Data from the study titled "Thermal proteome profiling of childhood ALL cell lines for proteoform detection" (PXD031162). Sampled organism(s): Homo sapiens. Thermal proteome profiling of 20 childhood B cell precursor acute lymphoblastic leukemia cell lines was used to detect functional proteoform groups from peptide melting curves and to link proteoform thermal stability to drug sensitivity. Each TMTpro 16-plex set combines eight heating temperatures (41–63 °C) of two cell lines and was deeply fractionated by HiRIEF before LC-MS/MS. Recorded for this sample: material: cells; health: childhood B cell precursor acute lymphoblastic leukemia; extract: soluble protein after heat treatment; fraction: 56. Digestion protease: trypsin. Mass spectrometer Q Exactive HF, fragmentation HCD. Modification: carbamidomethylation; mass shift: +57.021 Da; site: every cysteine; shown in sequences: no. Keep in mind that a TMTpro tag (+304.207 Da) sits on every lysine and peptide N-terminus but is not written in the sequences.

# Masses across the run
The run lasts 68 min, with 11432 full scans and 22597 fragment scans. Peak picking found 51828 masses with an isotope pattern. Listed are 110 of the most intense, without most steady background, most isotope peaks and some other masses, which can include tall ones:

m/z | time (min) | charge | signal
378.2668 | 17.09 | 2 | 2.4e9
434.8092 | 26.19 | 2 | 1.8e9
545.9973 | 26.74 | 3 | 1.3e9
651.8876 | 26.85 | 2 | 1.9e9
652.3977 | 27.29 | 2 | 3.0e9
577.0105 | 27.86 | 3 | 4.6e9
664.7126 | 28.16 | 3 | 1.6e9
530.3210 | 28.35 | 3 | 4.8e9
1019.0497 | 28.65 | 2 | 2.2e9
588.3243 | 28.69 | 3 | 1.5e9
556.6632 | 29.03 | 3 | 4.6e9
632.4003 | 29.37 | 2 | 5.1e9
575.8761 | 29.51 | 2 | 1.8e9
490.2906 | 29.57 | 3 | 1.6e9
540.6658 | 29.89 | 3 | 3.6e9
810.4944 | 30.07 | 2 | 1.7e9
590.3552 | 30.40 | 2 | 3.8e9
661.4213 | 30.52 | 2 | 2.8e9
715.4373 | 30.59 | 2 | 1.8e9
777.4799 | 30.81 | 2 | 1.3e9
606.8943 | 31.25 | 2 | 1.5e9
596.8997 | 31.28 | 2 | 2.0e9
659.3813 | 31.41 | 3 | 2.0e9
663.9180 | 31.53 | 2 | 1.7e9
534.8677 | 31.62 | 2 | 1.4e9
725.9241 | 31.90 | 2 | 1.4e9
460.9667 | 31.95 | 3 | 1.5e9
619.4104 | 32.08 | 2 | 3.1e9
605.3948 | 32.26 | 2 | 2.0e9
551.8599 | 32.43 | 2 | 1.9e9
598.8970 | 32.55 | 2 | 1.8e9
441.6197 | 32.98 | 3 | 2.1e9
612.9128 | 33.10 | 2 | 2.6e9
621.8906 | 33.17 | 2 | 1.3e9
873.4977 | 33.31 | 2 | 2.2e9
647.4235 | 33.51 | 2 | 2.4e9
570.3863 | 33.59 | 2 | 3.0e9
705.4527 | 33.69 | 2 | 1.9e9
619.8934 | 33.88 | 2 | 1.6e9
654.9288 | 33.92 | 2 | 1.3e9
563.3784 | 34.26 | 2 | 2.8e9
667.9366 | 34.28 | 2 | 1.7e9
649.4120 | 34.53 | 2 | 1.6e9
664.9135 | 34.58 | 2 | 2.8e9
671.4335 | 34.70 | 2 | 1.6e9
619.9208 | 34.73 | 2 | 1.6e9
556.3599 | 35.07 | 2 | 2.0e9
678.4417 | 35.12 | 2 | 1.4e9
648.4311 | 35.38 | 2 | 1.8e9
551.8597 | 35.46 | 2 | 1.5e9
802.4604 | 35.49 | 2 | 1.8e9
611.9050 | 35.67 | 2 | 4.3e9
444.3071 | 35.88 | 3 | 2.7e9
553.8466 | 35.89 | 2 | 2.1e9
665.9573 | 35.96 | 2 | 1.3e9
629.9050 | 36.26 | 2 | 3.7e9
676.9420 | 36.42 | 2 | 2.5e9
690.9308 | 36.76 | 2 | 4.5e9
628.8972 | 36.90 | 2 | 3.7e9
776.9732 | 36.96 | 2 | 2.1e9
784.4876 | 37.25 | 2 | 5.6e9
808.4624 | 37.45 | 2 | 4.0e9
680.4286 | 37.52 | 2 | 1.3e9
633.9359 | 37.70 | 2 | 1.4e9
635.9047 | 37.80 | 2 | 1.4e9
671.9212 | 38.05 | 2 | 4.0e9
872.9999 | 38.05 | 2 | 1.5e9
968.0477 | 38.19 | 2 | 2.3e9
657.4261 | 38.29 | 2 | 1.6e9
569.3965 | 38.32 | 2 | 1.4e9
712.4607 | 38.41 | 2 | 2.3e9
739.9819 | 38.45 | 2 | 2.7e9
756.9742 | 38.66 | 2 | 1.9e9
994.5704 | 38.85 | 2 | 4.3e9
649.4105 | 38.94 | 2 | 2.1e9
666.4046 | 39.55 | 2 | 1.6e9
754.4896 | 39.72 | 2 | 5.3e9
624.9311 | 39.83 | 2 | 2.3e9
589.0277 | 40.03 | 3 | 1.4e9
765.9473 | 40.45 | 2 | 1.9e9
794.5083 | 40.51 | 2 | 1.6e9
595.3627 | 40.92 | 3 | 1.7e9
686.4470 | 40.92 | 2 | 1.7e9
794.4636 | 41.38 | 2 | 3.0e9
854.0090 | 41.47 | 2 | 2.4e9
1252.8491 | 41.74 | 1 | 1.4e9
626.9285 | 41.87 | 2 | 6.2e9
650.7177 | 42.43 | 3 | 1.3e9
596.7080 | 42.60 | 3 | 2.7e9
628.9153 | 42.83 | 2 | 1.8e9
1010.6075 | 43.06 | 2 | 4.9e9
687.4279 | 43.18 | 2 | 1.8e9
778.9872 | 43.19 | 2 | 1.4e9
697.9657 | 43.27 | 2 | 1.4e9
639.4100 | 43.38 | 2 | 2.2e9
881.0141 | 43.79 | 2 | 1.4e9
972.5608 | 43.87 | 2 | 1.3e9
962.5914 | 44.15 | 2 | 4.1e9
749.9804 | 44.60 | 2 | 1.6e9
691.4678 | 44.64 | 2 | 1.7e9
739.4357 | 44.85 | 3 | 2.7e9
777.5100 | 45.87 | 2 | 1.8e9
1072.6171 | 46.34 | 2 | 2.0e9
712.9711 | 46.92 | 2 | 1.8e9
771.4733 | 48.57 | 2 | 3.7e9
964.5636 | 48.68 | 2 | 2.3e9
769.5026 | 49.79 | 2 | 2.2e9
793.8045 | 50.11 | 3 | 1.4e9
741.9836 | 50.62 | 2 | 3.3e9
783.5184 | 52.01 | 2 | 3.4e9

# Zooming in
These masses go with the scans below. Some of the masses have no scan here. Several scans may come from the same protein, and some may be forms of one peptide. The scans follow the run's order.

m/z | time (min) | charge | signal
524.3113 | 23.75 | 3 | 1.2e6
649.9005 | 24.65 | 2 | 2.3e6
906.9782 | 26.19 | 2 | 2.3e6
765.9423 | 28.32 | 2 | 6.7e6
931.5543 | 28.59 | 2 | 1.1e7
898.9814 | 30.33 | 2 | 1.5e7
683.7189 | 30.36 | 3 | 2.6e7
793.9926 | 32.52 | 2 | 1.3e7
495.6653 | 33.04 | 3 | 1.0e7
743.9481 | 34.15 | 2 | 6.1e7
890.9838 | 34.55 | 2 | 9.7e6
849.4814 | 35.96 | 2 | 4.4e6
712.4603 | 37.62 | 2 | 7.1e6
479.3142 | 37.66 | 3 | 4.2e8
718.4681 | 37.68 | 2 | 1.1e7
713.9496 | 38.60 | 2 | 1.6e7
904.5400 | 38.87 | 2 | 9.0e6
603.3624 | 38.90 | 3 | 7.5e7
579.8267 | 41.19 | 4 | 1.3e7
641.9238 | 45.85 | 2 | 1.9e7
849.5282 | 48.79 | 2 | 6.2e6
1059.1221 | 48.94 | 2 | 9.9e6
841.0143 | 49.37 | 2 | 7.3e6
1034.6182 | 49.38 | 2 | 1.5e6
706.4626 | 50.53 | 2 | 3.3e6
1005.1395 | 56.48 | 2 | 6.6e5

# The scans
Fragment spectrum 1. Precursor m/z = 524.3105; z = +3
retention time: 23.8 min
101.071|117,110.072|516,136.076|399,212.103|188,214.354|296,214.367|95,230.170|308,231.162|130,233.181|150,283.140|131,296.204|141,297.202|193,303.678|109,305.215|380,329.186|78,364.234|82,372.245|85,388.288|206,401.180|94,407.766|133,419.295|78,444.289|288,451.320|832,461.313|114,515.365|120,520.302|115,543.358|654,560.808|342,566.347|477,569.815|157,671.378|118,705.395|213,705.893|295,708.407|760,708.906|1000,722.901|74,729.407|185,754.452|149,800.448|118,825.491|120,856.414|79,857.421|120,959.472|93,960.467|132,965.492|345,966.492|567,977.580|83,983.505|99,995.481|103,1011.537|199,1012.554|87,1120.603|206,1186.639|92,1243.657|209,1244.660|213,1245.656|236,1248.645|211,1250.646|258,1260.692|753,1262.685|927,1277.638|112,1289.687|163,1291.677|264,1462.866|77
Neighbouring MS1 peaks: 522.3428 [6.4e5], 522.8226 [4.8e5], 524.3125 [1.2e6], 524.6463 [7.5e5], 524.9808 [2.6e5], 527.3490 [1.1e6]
Peak annotations:
| m/z | ion |
|---|---|
| 451.320 | y1 |
| 566.347 | y2 |
| 729.407 | y3 |
| 800.448 | y4 |
| 1011.537 | y6 |
| 461.313 | b1 |
| 231.162 | b1^2 |
| 1120.603 | b7 |
| 560.808 | b7^2 |
| 543.358 | b2-NH3 |
| 754.452 | b4-NH3 |
| 825.491 | b5-NH3 |
| 283.140 | int(PNA) |
| 136.076 | Imm-Y |
| 305.215 | tag ion |
Top candidate: RVPNAYDK
Assignment confidence: probable

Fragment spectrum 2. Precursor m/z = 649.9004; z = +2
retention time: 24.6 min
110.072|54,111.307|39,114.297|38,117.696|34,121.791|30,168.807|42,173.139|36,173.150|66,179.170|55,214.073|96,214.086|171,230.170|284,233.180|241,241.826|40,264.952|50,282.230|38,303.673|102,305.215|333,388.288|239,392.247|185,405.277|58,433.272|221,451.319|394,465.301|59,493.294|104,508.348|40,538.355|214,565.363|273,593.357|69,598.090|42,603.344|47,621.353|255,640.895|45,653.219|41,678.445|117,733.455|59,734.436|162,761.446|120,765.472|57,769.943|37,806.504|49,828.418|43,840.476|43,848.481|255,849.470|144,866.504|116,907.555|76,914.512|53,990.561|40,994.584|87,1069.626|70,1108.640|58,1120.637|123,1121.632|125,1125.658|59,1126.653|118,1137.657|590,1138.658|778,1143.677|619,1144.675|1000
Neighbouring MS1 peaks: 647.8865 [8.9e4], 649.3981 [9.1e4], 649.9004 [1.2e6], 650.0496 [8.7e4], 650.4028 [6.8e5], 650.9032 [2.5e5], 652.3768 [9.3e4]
Peak annotations: none made
Top candidate: none found

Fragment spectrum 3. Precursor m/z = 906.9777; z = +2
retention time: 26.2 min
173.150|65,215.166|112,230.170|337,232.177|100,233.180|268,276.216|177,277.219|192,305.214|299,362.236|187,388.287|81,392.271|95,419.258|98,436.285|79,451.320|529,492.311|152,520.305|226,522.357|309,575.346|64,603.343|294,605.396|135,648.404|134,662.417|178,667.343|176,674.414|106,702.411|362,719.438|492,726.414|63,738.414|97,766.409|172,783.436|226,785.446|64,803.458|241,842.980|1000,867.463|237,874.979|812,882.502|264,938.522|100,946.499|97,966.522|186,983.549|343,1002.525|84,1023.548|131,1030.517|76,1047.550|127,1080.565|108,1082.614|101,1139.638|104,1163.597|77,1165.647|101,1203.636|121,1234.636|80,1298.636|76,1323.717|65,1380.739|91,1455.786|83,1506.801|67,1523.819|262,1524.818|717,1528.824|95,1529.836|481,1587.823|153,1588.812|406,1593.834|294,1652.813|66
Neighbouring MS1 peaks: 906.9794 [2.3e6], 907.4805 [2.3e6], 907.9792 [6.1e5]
Peak annotations:
| m/z | ion |
|---|---|
| 451.320 | y1 |
| 522.357 | y2 |
| 726.414 | y4 |
| 783.436 | y5 |
| 946.499 | y6 |
| 1047.550 | y7 |
| 362.236 | b1 |
| 419.258 | b2 |
| 520.305 | b3 |
| 667.343 | b4 |
| 766.409 | b5 |
| 867.463 | b6 |
| 1030.517 | b7 |
| 605.396 | y3-CH4SO |
| 662.417 | y4-CH4SO |
| 719.438 | y5-CH4SO |
| 882.502 | y6-CH4SO |
| 983.549 | y7-CH4SO |
| 1082.614 | y8-CH4SO |
| 603.343 | b4-CH4SO |
| 702.411 | b5-CH4SO |
| 803.458 | b6-CH4SO |
| 966.522 | b7-CH4SO |
| 1023.548 | b8-CH4SO |
| 1080.565 | b9-CH4SO |
| 1298.636 | b11-CH4SO |
| 492.311 | a3 |
| 738.414 | a5 |
| 1002.525 | a7 |
| 874.979 | p-CH4SO^2 |
| 305.214 | tag ion |
Top candidate: GGTM[Oxidation]VTYGGM[Oxidation]AK
Assignment confidence: secure

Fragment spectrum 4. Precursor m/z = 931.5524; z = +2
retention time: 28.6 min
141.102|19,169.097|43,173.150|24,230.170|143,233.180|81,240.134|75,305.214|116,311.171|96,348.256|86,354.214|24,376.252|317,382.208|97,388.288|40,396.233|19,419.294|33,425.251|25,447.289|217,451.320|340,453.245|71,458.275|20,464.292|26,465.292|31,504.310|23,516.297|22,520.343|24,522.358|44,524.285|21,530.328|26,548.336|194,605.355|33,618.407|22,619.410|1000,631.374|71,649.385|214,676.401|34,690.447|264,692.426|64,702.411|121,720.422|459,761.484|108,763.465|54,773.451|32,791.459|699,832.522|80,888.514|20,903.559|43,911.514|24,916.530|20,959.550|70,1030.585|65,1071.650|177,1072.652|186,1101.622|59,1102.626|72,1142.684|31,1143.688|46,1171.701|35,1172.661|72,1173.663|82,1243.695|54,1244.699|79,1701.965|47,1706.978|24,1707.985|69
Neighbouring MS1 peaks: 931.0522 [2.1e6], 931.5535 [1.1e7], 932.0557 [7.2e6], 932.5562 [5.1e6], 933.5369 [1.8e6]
Peak annotations:
| m/z | ion |
|---|---|
| 451.320 | y1 |
| 522.358 | y2 |
| 619.410 | y3 |
| 690.447 | y4 |
| 761.484 | y5 |
| 832.522 | y6 |
| 903.559 | y7 |
| 1071.650 | y9 |
| 1142.684 | y10 |
| 376.252 | b1 |
| 447.289 | b2 |
| 548.336 | b3 |
| 649.385 | b4 |
| 720.422 | b5 |
| 791.459 | b6 |
| 888.514 | b7 |
| 959.550 | b8 |
| 1030.585 | b9 |
| 1101.622 | b10 |
| 1172.661 | b11 |
| 1243.695 | b12 |
| 530.328 | b3-H2O |
| 631.374 | b4-H2O |
| 702.411 | b5-H2O |
| 773.451 | b6-H2O |
| 348.256 | a1 |
| 419.294 | a2 |
| 520.343 | a3 |
| 692.426 | a5 |
| 763.465 | a6 |
| 141.102 | int(AP-CO) |
| 169.097 | int(AP) |
| 240.134 | int(AAP) |
| 311.171 | int(AAPA) |
| 382.208 | int(PAAAA) |
| 453.245 | int(PAAAAA) |
| 305.214 | tag ion |
| 1072.652 | y9+i |
| 1102.626 | b10+i |
| 1173.663 | b11+i |
| 1244.699 | b12+i |
Top candidate: AATTAAPAAAAAPAK
Assignment confidence: secure

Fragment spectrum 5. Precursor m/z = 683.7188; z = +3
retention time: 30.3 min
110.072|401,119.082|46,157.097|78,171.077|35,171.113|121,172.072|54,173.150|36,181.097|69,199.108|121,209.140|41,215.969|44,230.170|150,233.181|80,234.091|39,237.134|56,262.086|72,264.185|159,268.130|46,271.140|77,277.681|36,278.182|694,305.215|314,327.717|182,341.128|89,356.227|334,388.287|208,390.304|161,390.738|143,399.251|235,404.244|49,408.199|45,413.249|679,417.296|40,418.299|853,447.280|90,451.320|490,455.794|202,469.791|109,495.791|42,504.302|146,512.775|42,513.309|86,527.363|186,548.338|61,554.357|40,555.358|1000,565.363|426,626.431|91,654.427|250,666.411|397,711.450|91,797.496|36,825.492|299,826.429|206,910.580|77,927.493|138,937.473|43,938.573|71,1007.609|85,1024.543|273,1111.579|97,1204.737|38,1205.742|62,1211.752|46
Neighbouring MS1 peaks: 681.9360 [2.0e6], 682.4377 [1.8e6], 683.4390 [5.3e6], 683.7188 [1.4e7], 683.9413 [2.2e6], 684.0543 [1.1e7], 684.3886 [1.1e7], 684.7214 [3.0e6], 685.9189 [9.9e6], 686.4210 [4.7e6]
Peak annotations:
| m/z | ion |
|---|---|
| 451.320 | y1 |
| 565.363 | y2 |
| 666.411 | y3 |
| 927.493 | y5 |
| 1024.543 | y6 |
| 512.775 | y6^2 |
| 1111.579 | y7 |
| 418.299 | b1 |
| 555.358 | b2 |
| 278.182 | b2^2 |
| 654.427 | b3 |
| 327.717 | b3^2 |
| 711.450 | b4 |
| 356.227 | b4^2 |
| 825.492 | b5 |
| 413.249 | b5^2 |
| 938.573 | b6 |
| 469.791 | b6^2 |
| 513.309 | b7^2 |
| 548.338 | y2-NH3 |
| 404.244 | b5-H2O^2 |
| 504.302 | b7-H2O^2 |
| 390.304 | a1 |
| 527.363 | a2 |
| 626.431 | a3 |
| 797.496 | a5 |
| 910.580 | a6 |
| 157.097 | int(VG) |
| 171.113 | int(PT-CO) |
| 172.072 | int(GN) |
| 181.097 | int(PT-H2O) |
| 199.108 | int(PT) |
| 209.140 | int(HV-CO) |
| 234.091 | int(TC-CO) |
| 237.134 | int(HV) |
| 262.086 | int(TC) |
| 271.140 | int(VGN) |
| 408.199 | int(HVGN) |
| 110.072 | Imm-H |
| 305.215 | tag ion |
Top candidate: LHVGNISPTCTNK
Assignment confidence: secure

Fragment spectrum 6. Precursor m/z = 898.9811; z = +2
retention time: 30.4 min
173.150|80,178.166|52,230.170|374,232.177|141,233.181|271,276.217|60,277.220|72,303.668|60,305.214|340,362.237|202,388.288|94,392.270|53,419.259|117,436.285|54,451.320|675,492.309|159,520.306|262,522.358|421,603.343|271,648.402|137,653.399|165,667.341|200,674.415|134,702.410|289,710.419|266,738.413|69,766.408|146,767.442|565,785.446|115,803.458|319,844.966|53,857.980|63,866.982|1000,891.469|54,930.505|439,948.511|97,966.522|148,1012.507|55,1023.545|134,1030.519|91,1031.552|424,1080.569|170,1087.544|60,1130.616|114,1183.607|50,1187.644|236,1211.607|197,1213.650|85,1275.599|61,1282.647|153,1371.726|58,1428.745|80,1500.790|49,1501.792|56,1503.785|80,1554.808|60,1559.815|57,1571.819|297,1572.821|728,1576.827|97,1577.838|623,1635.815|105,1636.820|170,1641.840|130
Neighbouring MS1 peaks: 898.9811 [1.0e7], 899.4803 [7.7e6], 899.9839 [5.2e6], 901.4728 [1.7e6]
Relative to scan 3, this peptide measures about 15.99 Da lighter. Shared peaks include scan 3's b1, b2, b3, b4, b5, b7, y1 and y2. Moved by the same mass: that scan's y4 to 710.419, y5 to 767.442, y6 to 930.505, y7 to 1031.552.
Peak annotations:
| m/z | ion |
|---|---|
| 451.320 | y1 |
| 522.358 | y2 |
| 653.399 | y3 |
| 710.419 | y4 |
| 767.442 | y5 |
| 930.505 | y6 |
| 1031.552 | y7 |
| 1130.616 | y8 |
| 362.237 | b1 |
| 419.259 | b2 |
| 520.306 | b3 |
| 667.341 | b4 |
| 766.408 | b5 |
| 1030.519 | b7 |
| 1087.544 | b8 |
| 1275.599 | b10 |
| 1213.650 | y9-CH4SO |
| 1371.726 | y11-CH4SO |
| 603.343 | b4-CH4SO |
| 702.410 | b5-CH4SO |
| 803.458 | b6-CH4SO |
| 966.522 | b7-CH4SO |
| 1012.507 | b7-H2O |
| 1023.545 | b8-CH4SO |
| 1080.569 | b9-CH4SO |
| 1211.607 | b10-CH4SO |
| 1282.647 | b11-CH4SO |
| 492.309 | a3 |
| 738.413 | a5 |
| 866.982 | p-CH4SO^2 |
| 305.214 | tag ion |
Top candidate: GGTM[Oxidation]VTYGGMAK
Assignment confidence: secure

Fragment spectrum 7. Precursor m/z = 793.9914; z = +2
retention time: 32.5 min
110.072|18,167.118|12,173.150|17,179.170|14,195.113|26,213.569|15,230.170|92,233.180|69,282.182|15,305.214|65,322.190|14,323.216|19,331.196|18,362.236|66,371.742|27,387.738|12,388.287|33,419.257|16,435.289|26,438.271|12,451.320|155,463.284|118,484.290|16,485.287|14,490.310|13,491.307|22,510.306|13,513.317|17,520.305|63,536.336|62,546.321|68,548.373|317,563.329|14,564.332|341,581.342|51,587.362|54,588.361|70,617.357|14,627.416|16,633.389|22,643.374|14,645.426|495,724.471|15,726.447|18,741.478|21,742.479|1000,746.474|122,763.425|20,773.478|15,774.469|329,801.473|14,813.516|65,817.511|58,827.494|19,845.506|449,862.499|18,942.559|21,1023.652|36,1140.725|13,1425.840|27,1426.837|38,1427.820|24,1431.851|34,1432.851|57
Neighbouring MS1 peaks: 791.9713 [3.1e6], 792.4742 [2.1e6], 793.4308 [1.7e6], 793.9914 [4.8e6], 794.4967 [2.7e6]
Peak annotations:
| m/z | ion |
|---|---|
| 451.320 | y1 |
| 548.373 | y2 |
| 645.426 | y3 |
| 742.479 | y4 |
| 813.516 | y5 |
| 1023.652 | y7 |
| 362.236 | b1 |
| 463.284 | b2 |
| 564.332 | b3 |
| 774.469 | b5 |
| 845.506 | b6 |
| 942.559 | b7 |
| 627.416 | y3-H2O |
| 724.471 | y4-H2O |
| 546.321 | b3-H2O |
| 643.374 | b4-H2O |
| 827.494 | b6-H2O |
| 435.289 | a2 |
| 536.336 | a3 |
| 746.474 | a5 |
| 817.511 | a6 |
| 167.118 | int(PP-CO) |
| 195.113 | int(PP) |
| 282.182 | int(PLA) |
| 305.214 | tag ion |
Top candidate: GTTPLAPPPK
Assignment confidence: secure

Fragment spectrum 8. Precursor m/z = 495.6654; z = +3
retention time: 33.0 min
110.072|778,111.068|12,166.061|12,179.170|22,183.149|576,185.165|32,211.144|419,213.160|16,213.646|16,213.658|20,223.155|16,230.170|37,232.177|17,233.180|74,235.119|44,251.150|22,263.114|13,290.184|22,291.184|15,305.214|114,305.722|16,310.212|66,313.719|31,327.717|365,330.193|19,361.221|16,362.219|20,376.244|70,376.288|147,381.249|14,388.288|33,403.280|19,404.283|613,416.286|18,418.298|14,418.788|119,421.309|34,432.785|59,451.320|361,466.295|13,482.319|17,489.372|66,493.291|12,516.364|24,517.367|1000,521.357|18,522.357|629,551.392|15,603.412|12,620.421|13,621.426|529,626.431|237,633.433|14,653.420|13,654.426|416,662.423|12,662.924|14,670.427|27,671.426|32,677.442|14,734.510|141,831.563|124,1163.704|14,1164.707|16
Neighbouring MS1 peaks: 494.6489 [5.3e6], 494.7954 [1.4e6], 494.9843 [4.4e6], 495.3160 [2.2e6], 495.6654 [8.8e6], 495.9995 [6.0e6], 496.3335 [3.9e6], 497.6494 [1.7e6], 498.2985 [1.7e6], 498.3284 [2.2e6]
Peak annotations:
| m/z | ion |
|---|---|
| 451.320 | y1 |
| 522.357 | y2 |
| 621.426 | y3 |
| 734.510 | y4 |
| 831.563 | y5 |
| 416.286 | y5^2 |
| 404.283 | b1 |
| 517.367 | b2 |
| 654.426 | b3 |
| 327.717 | b3^2 |
| 376.244 | b4^2 |
| 432.785 | b5^2 |
| 482.319 | b6^2 |
| 603.412 | y3-H2O |
| 376.288 | a1 |
| 489.372 | a2 |
| 626.431 | a3 |
| 183.149 | int(PL-CO) |
| 185.165 | int(LV-CO) |
| 211.144 | int(PL) |
| 213.160 | int(LV) |
| 223.155 | int(LH-CO) |
| 235.119 | int(HP) |
| 251.150 | int(LH) |
| 310.212 | int(PLV) |
| 381.249 | int(PLVA) |
| 110.072 | Imm-H |
| 305.214 | tag ion |
Top candidate: VLHPLVAK
Assignment confidence: secure

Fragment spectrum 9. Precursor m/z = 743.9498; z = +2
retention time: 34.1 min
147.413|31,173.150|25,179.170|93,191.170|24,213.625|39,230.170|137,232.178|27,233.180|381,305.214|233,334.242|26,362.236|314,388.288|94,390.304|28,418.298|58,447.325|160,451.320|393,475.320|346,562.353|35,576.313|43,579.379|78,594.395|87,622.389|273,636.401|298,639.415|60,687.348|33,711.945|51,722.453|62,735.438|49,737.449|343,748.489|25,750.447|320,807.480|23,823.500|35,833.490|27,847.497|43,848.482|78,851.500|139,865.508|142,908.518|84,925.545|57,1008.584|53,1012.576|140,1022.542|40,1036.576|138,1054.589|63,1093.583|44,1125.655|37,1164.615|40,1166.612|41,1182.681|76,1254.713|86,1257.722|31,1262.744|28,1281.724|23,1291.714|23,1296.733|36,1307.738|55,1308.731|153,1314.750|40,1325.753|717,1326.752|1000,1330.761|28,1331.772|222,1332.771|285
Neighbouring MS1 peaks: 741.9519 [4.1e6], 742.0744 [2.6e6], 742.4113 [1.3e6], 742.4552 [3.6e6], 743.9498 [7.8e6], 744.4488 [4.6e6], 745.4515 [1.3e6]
Peak annotations:
| m/z | ion |
|---|---|
| 451.320 | y1 |
| 579.379 | y2 |
| 636.401 | y3 |
| 737.449 | y4 |
| 865.508 | y5 |
| 1012.576 | y6 |
| 1125.655 | y7 |
| 362.236 | b1 |
| 475.320 | b2 |
| 622.389 | b3 |
| 750.447 | b4 |
| 851.500 | b5 |
| 908.518 | b6 |
| 1036.576 | b7 |
| 562.353 | y2-NH3 |
| 847.497 | y5-H2O |
| 848.482 | y5-NH3 |
| 833.490 | b5-H2O |
| 334.242 | a1 |
| 447.325 | a2 |
| 594.395 | a3 |
| 722.453 | a4 |
| 823.500 | a5 |
| 1008.584 | a7 |
| 735.438 | p-NH3^2 |
| 305.214 | tag ion |
Top candidate: GLFQTGQK
Assignment confidence: secure

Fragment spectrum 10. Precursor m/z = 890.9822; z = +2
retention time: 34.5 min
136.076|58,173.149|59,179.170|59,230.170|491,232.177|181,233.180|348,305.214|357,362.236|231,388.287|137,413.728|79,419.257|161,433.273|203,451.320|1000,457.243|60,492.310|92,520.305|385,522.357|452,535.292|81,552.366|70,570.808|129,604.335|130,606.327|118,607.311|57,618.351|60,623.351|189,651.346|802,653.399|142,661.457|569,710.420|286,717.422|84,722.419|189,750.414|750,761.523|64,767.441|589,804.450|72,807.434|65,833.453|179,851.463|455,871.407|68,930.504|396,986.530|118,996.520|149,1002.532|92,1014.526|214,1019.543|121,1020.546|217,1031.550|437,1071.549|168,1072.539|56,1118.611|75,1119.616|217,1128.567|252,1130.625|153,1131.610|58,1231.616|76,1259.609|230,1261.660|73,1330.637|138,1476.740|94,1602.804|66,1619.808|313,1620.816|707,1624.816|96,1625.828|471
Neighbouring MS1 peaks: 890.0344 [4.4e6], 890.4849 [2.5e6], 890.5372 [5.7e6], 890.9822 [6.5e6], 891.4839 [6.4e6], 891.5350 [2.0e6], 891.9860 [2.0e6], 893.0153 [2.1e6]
Compared with scan 6, this peptide measures about 16.00 Da lighter. Shared peaks include that scan's y1, y2, y3, y4, y5, y6, y7 and y8. Moved by the same mass: scan 6's b4 to 651.346, b5 to 750.414, b7 to 1014.526, b8 to 1071.549, b10 to 1259.609.
Peak annotations:
| m/z | ion |
|---|---|
| 451.320 | y1 |
| 522.357 | y2 |
| 653.399 | y3 |
| 710.420 | y4 |
| 767.441 | y5 |
| 930.504 | y6 |
| 1031.550 | y7 |
| 1130.625 | y8 |
| 1261.660 | y9 |
| 362.236 | b1 |
| 419.257 | b2 |
| 520.305 | b3 |
| 651.346 | b4 |
| 750.414 | b5 |
| 851.463 | b6 |
| 1014.526 | b7 |
| 1071.549 | b8 |
| 1128.567 | b9 |
| 1259.609 | b10 |
| 1330.637 | b11 |
| 457.243 | y6-NH3^2 |
| 833.453 | b6-H2O |
| 996.520 | b7-H2O |
| 492.310 | a3 |
| 623.351 | a4 |
| 722.419 | a5 |
| 986.530 | a7 |
| 1231.616 | a10 |
| 136.076 | Imm-Y |
| 305.214 | tag ion |
Top candidate: GGTMVTYGGMAK
Assignment confidence: secure
Probable co-eluting peptide: QGNLSSQVPLK (2+), giving b3 604.335, y3 661.457, b4 717.422, b5 804.450, b7 1019.543, b8 1118.611

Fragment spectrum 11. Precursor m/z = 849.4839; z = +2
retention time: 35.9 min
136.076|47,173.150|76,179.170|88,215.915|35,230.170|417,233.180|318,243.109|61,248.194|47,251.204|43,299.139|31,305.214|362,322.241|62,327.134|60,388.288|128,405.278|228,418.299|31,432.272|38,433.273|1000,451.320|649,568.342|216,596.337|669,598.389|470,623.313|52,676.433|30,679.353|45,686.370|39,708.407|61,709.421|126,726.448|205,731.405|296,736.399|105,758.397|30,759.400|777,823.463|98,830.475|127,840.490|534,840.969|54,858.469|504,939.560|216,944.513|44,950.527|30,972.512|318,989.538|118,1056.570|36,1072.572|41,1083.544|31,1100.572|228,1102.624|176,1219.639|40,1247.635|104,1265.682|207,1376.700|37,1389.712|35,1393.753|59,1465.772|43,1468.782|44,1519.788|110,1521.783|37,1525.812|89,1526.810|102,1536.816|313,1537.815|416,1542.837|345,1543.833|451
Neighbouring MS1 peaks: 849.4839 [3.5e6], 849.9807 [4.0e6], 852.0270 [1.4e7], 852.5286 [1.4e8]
Peak annotations:
| m/z | ion |
|---|---|
| 451.320 | y1 |
| 598.389 | y2 |
| 726.448 | y3 |
| 840.490 | y4 |
| 939.560 | y5 |
| 1102.624 | y6 |
| 1265.682 | y7 |
| 433.273 | b1 |
| 596.337 | b2 |
| 759.400 | b3 |
| 858.469 | b4 |
| 972.512 | b5 |
| 1100.572 | b6 |
| 1247.635 | b7 |
| 709.421 | y3-NH3 |
| 823.463 | y4-NH3 |
| 1083.544 | b6-NH3 |
| 405.278 | a1 |
| 568.342 | a2 |
| 731.405 | a3 |
| 830.475 | a4 |
| 944.513 | a5 |
| 1072.572 | a6 |
| 1219.639 | a7 |
| 840.969 | p-NH3^2 |
| 243.109 | int(NQ) |
| 299.139 | int(YY-CO) |
| 327.134 | int(YY) |
| 136.076 | Imm-Y |
| 305.214 | tag ion |
Top candidate: QYYVNQFK
Assignment confidence: secure

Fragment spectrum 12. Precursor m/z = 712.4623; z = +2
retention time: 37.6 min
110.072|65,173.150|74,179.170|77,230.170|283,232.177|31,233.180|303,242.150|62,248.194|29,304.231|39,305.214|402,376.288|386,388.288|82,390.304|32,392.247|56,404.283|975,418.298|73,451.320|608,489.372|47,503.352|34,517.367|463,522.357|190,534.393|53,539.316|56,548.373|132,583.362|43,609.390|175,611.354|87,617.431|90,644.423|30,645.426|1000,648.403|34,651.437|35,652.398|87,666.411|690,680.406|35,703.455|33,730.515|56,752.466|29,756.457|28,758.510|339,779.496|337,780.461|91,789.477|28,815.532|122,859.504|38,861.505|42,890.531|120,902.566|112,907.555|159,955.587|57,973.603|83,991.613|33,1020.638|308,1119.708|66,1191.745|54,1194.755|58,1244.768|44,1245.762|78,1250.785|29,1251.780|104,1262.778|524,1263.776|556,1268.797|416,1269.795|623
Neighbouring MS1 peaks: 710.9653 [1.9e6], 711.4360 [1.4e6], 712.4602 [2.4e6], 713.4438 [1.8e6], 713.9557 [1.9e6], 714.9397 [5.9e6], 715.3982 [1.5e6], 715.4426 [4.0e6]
Peak annotations:
| m/z | ion |
|---|---|
| 451.320 | y1 |
| 522.357 | y2 |
| 609.390 | y3 |
| 666.411 | y4 |
| 779.496 | y5 |
| 907.555 | y6 |
| 1020.638 | y7 |
| 404.283 | b1 |
| 517.367 | b2 |
| 645.426 | b3 |
| 758.510 | b4 |
| 815.532 | b5 |
| 902.566 | b6 |
| 973.603 | b7 |
| 648.403 | y4-H2O |
| 890.531 | y6-NH3 |
| 955.587 | b7-H2O |
| 376.288 | a1 |
| 489.372 | a2 |
| 617.431 | a3 |
| 730.515 | a4 |
| 703.455 | p-H2O^2 |
| 242.150 | int(LQ) |
| 305.214 | tag ion |
Top candidate: VLQIGSAK
Assignment confidence: secure

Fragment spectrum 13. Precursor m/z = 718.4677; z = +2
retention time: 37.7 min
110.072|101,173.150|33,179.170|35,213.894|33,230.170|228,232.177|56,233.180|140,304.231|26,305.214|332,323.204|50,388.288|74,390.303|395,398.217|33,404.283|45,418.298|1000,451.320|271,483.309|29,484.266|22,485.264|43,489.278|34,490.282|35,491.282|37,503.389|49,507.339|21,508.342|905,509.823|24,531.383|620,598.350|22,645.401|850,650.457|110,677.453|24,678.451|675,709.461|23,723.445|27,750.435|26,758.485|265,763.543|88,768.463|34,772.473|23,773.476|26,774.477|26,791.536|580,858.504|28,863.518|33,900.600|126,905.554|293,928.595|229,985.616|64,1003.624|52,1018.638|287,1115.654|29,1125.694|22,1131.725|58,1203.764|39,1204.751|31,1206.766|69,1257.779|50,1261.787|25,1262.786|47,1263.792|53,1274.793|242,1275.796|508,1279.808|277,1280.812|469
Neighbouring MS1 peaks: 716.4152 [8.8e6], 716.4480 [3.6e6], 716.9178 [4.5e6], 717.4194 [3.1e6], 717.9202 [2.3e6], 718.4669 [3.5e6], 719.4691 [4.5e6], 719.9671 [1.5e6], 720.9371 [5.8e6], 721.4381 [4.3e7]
Peak annotations:
| m/z | ion |
|---|---|
| 451.320 | y1 |
| 508.342 | y2 |
| 645.401 | y3 |
| 758.485 | y4 |
| 905.554 | y5 |
| 1018.638 | y6 |
| 509.823 | y6^2 |
| 418.298 | b1 |
| 531.383 | b2 |
| 678.451 | b3 |
| 791.536 | b4 |
| 928.595 | b5 |
| 985.616 | b6 |
| 390.303 | a1 |
| 503.389 | a2 |
| 650.457 | a3 |
| 763.543 | a4 |
| 900.600 | a5 |
| 709.461 | p-H2O^2 |
| 398.217 | int(FLH) |
| 110.072 | Imm-H |
| 305.214 | tag ion |
Top candidate: IIFLHGK
Assignment confidence: secure

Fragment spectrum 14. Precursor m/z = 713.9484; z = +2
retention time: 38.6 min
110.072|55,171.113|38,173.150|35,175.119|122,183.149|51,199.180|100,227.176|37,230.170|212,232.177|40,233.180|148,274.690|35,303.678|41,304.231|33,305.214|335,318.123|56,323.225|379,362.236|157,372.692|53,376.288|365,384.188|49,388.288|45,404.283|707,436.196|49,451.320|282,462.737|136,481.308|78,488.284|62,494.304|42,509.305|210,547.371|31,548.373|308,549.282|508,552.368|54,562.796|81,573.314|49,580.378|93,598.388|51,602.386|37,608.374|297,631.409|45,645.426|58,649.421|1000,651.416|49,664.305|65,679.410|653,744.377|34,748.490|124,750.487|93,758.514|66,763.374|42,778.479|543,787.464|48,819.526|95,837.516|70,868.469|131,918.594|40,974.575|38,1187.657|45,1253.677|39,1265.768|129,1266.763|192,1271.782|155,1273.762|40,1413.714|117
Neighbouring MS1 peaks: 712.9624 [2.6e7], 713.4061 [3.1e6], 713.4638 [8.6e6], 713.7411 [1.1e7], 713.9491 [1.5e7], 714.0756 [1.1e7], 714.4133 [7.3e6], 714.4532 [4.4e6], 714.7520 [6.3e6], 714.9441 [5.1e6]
Peak annotations:
| m/z | ion |
|---|---|
| 451.320 | y1 |
| 552.368 | y2 |
| 649.421 | y3 |
| 748.490 | y4 |
| 819.526 | y5 |
| 918.594 | y6 |
| 362.236 | b1 |
| 509.305 | b2 |
| 608.374 | b3 |
| 679.410 | b4 |
| 778.479 | b5 |
| 631.409 | y3-H2O |
| 481.308 | a2 |
| 580.378 | a3 |
| 651.416 | a4 |
| 750.487 | a5 |
| 305.214 | tag ion |
Top candidate: GFVAVPTK
Assignment confidence: secure

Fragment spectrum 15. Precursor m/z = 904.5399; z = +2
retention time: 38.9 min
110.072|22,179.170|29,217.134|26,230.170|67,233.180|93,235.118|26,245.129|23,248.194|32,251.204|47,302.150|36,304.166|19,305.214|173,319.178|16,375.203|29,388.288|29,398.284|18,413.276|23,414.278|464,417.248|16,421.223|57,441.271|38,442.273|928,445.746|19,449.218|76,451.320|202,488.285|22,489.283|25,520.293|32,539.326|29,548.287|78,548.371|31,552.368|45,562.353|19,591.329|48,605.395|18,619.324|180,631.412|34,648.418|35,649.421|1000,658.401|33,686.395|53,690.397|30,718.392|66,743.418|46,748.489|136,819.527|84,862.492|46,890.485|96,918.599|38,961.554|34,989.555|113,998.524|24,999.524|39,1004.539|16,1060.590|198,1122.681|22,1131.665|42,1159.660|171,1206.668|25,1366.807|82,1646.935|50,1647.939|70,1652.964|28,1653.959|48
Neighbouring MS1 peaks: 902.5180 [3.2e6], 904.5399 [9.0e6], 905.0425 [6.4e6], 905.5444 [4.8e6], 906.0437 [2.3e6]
Relative to scan 14, this peptide measures about 381.18 Da heavier. Recurring here: that scan's y1, y2, y3, y4, y5 and y6. Shifted by that mass: that scan's b1 to 743.418 (b4 here), b2 to 890.485 (b5 here), b3 to 989.555 (b6 here), b4 to 1060.590 (b7 here), b5 to 1159.660 (b8 here).
Peak annotations:
| m/z | ion |
|---|---|
| 451.320 | y1 |
| 552.368 | y2 |
| 649.421 | y3 |
| 748.489 | y4 |
| 819.527 | y5 |
| 918.599 | y6 |
| 1122.681 | y8 |
| 1366.807 | y10 |
| 442.273 | b1 |
| 539.326 | b2 |
| 686.395 | b3 |
| 743.418 | b4 |
| 890.485 | b5 |
| 445.746 | b5^2 |
| 989.555 | b6 |
| 1060.590 | b7 |
| 1159.660 | b8 |
| 631.412 | y3-H2O |
| 414.278 | a1 |
| 658.401 | a3 |
| 862.492 | a5 |
| 961.554 | a6 |
| 1131.665 | a8 |
| 217.134 | int(PF-CO) |
| 245.129 | int(PF) |
| 302.150 | int(PFG) |
| 304.166 | int(GFV) |
| 375.203 | int(GFVA) |
| 417.248 | int(FVAV) |
| 449.218 | int(PFGF) |
| 548.287 | int(PFGFV) |
| 619.324 | int(PFGFVA) |
| 110.072 | Imm-H |
| 305.214 | tag ion |
Top candidate: HPFGFVAVPTK
Assignment confidence: secure

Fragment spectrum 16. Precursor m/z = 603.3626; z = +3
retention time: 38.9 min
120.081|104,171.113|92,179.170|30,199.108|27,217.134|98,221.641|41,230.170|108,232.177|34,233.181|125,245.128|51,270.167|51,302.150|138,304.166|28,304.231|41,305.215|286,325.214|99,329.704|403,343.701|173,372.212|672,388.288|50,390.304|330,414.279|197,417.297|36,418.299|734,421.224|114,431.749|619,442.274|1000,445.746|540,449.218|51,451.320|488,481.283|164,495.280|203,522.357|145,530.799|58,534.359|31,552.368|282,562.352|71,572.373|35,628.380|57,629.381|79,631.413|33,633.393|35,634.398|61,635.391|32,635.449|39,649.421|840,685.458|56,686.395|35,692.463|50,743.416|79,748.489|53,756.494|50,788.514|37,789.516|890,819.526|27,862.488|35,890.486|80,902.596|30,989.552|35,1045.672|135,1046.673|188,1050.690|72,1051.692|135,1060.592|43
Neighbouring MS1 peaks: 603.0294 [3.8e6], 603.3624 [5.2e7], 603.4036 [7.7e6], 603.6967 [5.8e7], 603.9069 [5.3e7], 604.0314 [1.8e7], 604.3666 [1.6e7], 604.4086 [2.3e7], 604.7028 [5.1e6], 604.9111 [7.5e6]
The same neutral mass as scan 15, at another charge and at about the same time. Shared peaks include that scan's b5^2, b6, b7, y1, y2, y3, y4 and y5.
Peak annotations:
| m/z | ion |
|---|---|
| 451.320 | y1 |
| 552.368 | y2 |
| 649.421 | y3 |
| 325.214 | y3^2 |
| 748.489 | y4 |
| 819.526 | y5 |
| 442.274 | b1 |
| 221.641 | b1^2 |
| 270.167 | b2^2 |
| 686.395 | b3 |
| 343.701 | b3^2 |
| 743.416 | b4 |
| 372.212 | b4^2 |
| 890.486 | b5 |
| 445.746 | b5^2 |
| 989.552 | b6 |
| 495.280 | b6^2 |
| 1060.592 | b7 |
| 530.799 | b7^2 |
| 534.359 | y2-H2O |
| 631.413 | y3-H2O |
| 414.279 | a1 |
| 862.488 | a5 |
| 171.113 | int(VA) |
| 199.108 | int(PT) |
| 217.134 | int(PF-CO) |
| 245.128 | int(PF) |
| 302.150 | int(PFG) |
| 304.166 | int(GFV) |
| 449.218 | int(PFGF) |
| 120.081 | Imm-F |
| 305.215 | tag ion |
Top candidate: HPFGFVAVPTK
Assignment confidence: secure

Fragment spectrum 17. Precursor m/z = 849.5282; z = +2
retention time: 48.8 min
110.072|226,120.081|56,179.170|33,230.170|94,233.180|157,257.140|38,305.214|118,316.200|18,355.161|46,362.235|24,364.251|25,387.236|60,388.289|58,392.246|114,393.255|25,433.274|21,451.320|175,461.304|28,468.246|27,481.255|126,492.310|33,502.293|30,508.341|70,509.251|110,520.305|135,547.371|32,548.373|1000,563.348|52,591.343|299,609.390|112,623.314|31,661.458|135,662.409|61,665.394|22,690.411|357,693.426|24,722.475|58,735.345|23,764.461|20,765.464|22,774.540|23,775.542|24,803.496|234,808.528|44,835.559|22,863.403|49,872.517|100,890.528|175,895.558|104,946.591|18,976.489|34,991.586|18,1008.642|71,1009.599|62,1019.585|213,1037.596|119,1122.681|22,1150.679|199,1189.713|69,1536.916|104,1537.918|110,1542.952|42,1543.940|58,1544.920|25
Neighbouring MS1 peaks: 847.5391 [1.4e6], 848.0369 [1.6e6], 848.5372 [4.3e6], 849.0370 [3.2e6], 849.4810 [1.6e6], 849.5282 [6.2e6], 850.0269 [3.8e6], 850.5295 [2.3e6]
Peak annotations:
| m/z | ion |
|---|---|
| 451.320 | y1 |
| 548.373 | y2 |
| 661.458 | y3 |
| 808.528 | y4 |
| 895.558 | y5 |
| 1008.642 | y6 |
| 392.246 | b1 |
| 520.305 | b2 |
| 591.343 | b3 |
| 690.411 | b4 |
| 803.496 | b5 |
| 890.528 | b6 |
| 1037.596 | b7 |
| 1150.679 | b8 |
| 502.293 | b2-H2O |
| 872.517 | b6-H2O |
| 1019.585 | b7-H2O |
| 364.251 | a1 |
| 492.310 | a2 |
| 563.348 | a3 |
| 1009.599 | a7 |
| 1122.681 | a8 |
| 120.081 | Imm-F |
| 305.214 | tag ion |
Top candidate: SQAVLSFLPK
Assignment confidence: secure

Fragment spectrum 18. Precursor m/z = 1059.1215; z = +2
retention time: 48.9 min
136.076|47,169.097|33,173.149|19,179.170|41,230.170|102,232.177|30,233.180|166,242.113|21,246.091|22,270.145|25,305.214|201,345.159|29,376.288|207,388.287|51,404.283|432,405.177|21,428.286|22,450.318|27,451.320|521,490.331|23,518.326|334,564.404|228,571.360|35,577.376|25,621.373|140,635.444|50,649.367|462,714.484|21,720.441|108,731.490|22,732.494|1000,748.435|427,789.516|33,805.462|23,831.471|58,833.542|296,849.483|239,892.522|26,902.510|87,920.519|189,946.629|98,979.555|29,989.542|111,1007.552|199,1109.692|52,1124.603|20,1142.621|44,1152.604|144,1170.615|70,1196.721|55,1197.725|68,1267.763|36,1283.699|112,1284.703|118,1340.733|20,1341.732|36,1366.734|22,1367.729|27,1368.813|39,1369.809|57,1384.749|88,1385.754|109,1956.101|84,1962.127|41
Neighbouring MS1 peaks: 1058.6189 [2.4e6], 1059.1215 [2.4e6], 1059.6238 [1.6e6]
Peak annotations:
| m/z | ion |
|---|---|
| 451.320 | y1 |
| 564.404 | y2 |
| 635.444 | y3 |
| 732.494 | y4 |
| 833.542 | y5 |
| 946.629 | y6 |
| 1109.692 | y7 |
| 1196.721 | y8 |
| 1267.763 | y9 |
| 1368.813 | y10 |
| 404.283 | b1 |
| 518.326 | b2 |
| 649.367 | b3 |
| 748.435 | b4 |
| 849.483 | b5 |
| 920.519 | b6 |
| 1007.552 | b7 |
| 1170.615 | b8 |
| 1283.699 | b9 |
| 1384.749 | b10 |
| 714.484 | y4-H2O |
| 831.471 | b5-H2O |
| 902.510 | b6-H2O |
| 989.542 | b7-H2O |
| 1152.604 | b8-H2O |
| 1366.734 | b10-H2O |
| 1367.729 | b10-NH3 |
| 376.288 | a1 |
| 490.331 | a2 |
| 621.373 | a3 |
| 720.441 | a4 |
| 892.522 | a6 |
| 979.555 | a7 |
| 1142.621 | a8 |
| 169.097 | int(PA) |
| 246.091 | int(NM) |
| 270.145 | int(TPA) |
| 345.159 | int(NMV) |
| 136.076 | Imm-Y |
| 305.214 | tag ion |
| 1197.725 | y8+i |
| 1284.703 | b9+i |
| 1369.809 | y10+i |
| 1385.754 | b10+i |
Top candidate: VNMVTASYITPALK isolated at M+1
Assignment confidence: secure

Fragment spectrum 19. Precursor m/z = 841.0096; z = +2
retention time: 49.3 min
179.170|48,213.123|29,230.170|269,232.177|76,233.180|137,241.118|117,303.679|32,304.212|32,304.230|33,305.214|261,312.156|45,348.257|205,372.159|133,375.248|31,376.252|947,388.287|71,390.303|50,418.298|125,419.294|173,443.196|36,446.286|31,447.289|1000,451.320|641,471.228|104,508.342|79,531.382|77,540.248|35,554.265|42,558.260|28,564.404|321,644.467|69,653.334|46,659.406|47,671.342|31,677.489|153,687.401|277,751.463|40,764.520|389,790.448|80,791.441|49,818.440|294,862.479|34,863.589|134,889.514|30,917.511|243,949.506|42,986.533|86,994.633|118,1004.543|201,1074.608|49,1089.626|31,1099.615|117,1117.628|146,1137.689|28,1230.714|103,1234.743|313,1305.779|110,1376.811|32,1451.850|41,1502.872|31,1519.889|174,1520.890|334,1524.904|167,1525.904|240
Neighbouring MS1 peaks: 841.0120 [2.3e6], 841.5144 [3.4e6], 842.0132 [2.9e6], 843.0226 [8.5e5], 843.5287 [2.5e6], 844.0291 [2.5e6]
Peak annotations:
| m/z | ion |
|---|---|
| 451.320 | y1 |
| 564.404 | y2 |
| 677.489 | y3 |
| 764.520 | y4 |
| 863.589 | y5 |
| 994.633 | y6 |
| 1137.689 | y7 |
| 1234.743 | y8 |
| 1305.779 | y9 |
| 376.252 | b1 |
| 447.289 | b2 |
| 687.401 | b4 |
| 818.440 | b5 |
| 917.511 | b6 |
| 1004.543 | b7 |
| 1117.628 | b8 |
| 1230.714 | b9 |
| 986.533 | b7-H2O |
| 1099.615 | b8-H2O |
| 348.257 | a1 |
| 419.294 | a2 |
| 659.406 | a4 |
| 790.448 | a5 |
| 889.514 | a6 |
| 1089.626 | a8 |
| 213.123 | int(PE[Methyl]-CO) |
| 241.118 | int(PE[Methyl]) |
| 312.156 | int(APE[Methyl]) |
| 372.159 | int(PE[Methyl]M) |
| 443.196 | int(APE[Methyl]M) |
| 471.228 | int(PE[Methyl]MV) |
| 558.260 | int(PE[Methyl]MVS) |
| 671.342 | int(PE[Methyl]MVSL) |
| 305.214 | tag ion |
Top candidate: AAPE[Methyl]MVSLLK
Assignment confidence: probable

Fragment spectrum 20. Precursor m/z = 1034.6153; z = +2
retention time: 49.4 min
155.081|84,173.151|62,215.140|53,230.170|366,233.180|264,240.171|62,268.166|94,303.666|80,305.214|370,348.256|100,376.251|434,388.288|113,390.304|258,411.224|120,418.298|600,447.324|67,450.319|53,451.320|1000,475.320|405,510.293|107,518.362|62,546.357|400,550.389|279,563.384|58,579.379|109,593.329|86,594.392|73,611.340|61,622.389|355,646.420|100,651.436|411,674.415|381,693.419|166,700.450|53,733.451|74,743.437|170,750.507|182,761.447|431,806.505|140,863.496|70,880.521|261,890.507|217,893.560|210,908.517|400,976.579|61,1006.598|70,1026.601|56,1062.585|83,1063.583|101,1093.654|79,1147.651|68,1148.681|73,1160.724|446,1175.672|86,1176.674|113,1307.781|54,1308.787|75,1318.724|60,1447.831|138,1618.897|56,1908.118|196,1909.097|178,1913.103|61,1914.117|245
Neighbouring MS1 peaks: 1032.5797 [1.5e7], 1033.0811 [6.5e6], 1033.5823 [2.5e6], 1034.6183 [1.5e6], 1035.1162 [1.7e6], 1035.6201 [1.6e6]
Peak annotations:
| m/z | ion |
|---|---|
| 451.320 | y1 |
| 550.389 | y2 |
| 651.436 | y3 |
| 750.507 | y4 |
| 893.560 | y5 |
| 1160.724 | y8 |
| 1307.781 | y9 |
| 418.298 | b1 |
| 546.357 | b2 |
| 674.415 | b3 |
| 761.447 | b4 |
| 908.517 | b5 |
| 1062.585 | b7 |
| 1175.672 | b8 |
| 1318.724 | b9 |
| 743.437 | b4-H2O |
| 890.507 | b5-H2O |
| 390.304 | a1 |
| 518.362 | a2 |
| 646.420 | a3 |
| 733.451 | a4 |
| 880.521 | a5 |
| 155.081 | int(PG) |
| 268.166 | int(PGI) |
| 411.224 | int(PGIE[Methyl]) |
| 510.293 | int(PGIE[Methyl]V) |
| 611.340 | int(PGIE[Methyl]VT) |
| 305.214 | tag ion |
| 1063.583 | b7+i |
| 1176.674 | b8+i |
| 1308.787 | y9+i |
Top candidate: LQQSFPGIE[Methyl]VTVK
Assignment confidence: probable

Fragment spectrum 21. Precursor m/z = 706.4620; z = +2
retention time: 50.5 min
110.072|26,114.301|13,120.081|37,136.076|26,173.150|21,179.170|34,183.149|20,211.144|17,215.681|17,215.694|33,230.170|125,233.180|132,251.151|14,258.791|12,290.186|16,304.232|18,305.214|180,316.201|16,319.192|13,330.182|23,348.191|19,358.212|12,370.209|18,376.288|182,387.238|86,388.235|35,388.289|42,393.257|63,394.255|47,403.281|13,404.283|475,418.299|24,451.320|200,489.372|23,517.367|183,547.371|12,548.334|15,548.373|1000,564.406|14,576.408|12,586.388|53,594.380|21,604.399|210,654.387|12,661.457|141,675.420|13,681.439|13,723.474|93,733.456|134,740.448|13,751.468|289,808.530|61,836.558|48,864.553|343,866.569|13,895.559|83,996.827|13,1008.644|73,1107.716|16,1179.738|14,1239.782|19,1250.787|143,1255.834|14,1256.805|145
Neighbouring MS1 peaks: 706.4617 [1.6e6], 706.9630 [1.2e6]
Relative to scan 17, this peptide measures about 286.13 Da lighter. Shared peaks include that scan's y1, y2, y3, y4, y5 and y6. Shifted by that mass: scan 17's b4 to 404.283 (b1 here), b5 to 517.367 (b2 here), b6 to 604.399 (b3 here), b7 to 751.468 (b4 here), b8 to 864.553 (b5 here).
Peak annotations:
| m/z | ion |
|---|---|
| 451.320 | y1 |
| 548.373 | y2 |
| 661.457 | y3 |
| 808.530 | y4 |
| 895.559 | y5 |
| 1008.644 | y6 |
| 404.283 | b1 |
| 517.367 | b2 |
| 604.399 | b3 |
| 751.468 | b4 |
| 864.553 | b5 |
| 586.388 | b3-H2O |
| 733.456 | b4-H2O |
| 376.288 | a1 |
| 489.372 | a2 |
| 576.408 | a3 |
| 723.474 | a4 |
| 836.558 | a5 |
| 183.149 | int(LP-CO) |
| 211.144 | int(LP) |
| 330.182 | int(LSF-H2O) |
| 348.191 | int(LSF) |
| 358.212 | int(FLP) |
| 120.081 | Imm-F |
| 305.214 | tag ion |
Top candidate: VLSFLPK
Assignment confidence: secure

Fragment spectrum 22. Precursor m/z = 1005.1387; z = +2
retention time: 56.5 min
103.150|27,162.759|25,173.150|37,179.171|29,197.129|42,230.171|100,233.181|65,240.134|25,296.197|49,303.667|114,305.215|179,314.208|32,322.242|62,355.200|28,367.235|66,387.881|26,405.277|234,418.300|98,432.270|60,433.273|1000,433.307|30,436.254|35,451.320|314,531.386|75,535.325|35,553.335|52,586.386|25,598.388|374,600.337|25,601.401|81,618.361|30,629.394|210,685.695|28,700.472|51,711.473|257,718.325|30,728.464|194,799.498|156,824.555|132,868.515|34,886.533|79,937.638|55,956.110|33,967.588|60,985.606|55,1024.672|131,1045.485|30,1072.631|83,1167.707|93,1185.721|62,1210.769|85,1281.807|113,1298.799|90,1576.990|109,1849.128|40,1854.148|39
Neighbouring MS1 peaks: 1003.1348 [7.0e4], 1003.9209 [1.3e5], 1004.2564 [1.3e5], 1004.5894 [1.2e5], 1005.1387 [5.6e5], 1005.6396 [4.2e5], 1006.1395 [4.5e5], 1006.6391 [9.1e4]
Peak annotations:
| m/z | ion |
|---|---|
| 451.320 | y1 |
| 598.388 | y2 |
| 711.473 | y3 |
| 824.555 | y4 |
| 937.638 | y5 |
| 1024.672 | y6 |
| 1210.769 | y8 |
| 1281.807 | y9 |
| 1576.990 | y12 |
| 433.273 | b1 |
| 629.394 | b3 |
| 728.464 | b4 |
| 799.498 | b5 |
| 886.533 | b6 |
| 985.606 | b7 |
| 1072.631 | b8 |
| 1185.721 | b9 |
| 1298.799 | b10 |
| 433.307 | y1-H2O |
| 868.515 | b6-H2O |
| 967.588 | b7-H2O |
| 1167.707 | b9-H2O |
| 405.277 | a1 |
| 601.401 | a3 |
| 700.472 | a4 |
| 197.129 | int(PV) |
| 296.197 | int(PVV) |
| 314.208 | int(SLL) |
| 367.235 | int(PVVA) |
| 553.335 | int(PVVASV) |
| 305.215 | tag ion |
Top candidate: QPVVASVSLLIFK
Assignment confidence: secure

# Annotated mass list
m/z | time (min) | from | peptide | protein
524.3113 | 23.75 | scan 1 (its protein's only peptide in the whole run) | RVPNAYDK | CRK (rests on one peptide)
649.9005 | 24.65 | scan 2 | unassigned | -
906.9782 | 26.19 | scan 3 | GGTM[Oxidation]VTYGGM[Oxidation]AK | MECR
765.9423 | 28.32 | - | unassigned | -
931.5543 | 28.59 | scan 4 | AATTAAPAAAAAPAK | RPLP0
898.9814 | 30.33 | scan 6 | GGTM[Oxidation]VTYGGMAK | MECR
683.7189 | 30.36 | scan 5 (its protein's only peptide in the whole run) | LHVGNISPTCTNK | RBM4 (rests on one peptide)
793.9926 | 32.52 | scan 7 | GTTPLAPPPK | REPS1
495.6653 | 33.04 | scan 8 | VLHPLVAK | AASS
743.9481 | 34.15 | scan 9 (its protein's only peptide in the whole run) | GLFQTGQK | GINS3 (rests on one peptide)
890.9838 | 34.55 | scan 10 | GGTMVTYGGMAK | MECR
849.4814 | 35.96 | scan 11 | QYYVNQFK | REPS1
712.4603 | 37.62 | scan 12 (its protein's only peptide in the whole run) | VLQIGSAK | WARS2 (rests on one peptide)
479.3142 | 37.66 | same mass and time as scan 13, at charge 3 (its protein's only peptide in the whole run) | IIFLHGK | DCPS (rests on one peptide)
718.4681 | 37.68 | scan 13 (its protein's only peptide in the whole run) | IIFLHGK | DCPS (rests on one peptide)
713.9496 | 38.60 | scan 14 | GFVAVPTK | UBE2I
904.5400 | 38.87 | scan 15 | HPFGFVAVPTK | UBE2I
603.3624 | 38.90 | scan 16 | HPFGFVAVPTK | UBE2I
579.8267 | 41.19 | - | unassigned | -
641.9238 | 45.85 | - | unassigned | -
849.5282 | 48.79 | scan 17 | SQAVLSFLPK | DIS3
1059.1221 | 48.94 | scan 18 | VNMVTASYITPALK isolated at M+1 | AASS
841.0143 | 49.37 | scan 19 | AAPE[Methyl]MVSLLK | GCDH
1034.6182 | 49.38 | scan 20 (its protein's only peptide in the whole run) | LQQSFPGIE[Methyl]VTVK | RNASEH2A (rests on one peptide)
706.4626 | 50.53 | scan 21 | VLSFLPK | DIS3
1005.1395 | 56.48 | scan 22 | QPVVASVSLLIFK | MECR

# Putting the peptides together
- Scans 3, 6, 10 and 22: 2 peptides of Enoyl-[acyl-carrier-protein] reductase, mitochondrial (MECR, Q9BV79). These scans cover residues 279-303 of its 373 residues.
- Scans 7 and 11: 2 peptides of RalBP1-associated Eps domain-containing protein 1 (REPS1, Q96D71). These scans cover residues 287-294 and 692-701 of its 796 residues.
- Scans 8 and 18: 2 peptides of Alpha-aminoadipic semialdehyde synthase, mitochondrial (AASS, Q9UDR5). These scans cover residues 557-564 and 571-584 of its 926 residues.
- Scans 14, 15 and 16: 2 peptides of SUMO-conjugating enzyme UBC9 (UBE2I, P63279). These scans cover residues 20-30 of its 158 residues.
- Scans 17 and 21: 2 peptides of Exosome complex exonuclease RRP44 (DIS3, Q9Y2L1). These scans cover residues 445-454 of its 958 residues.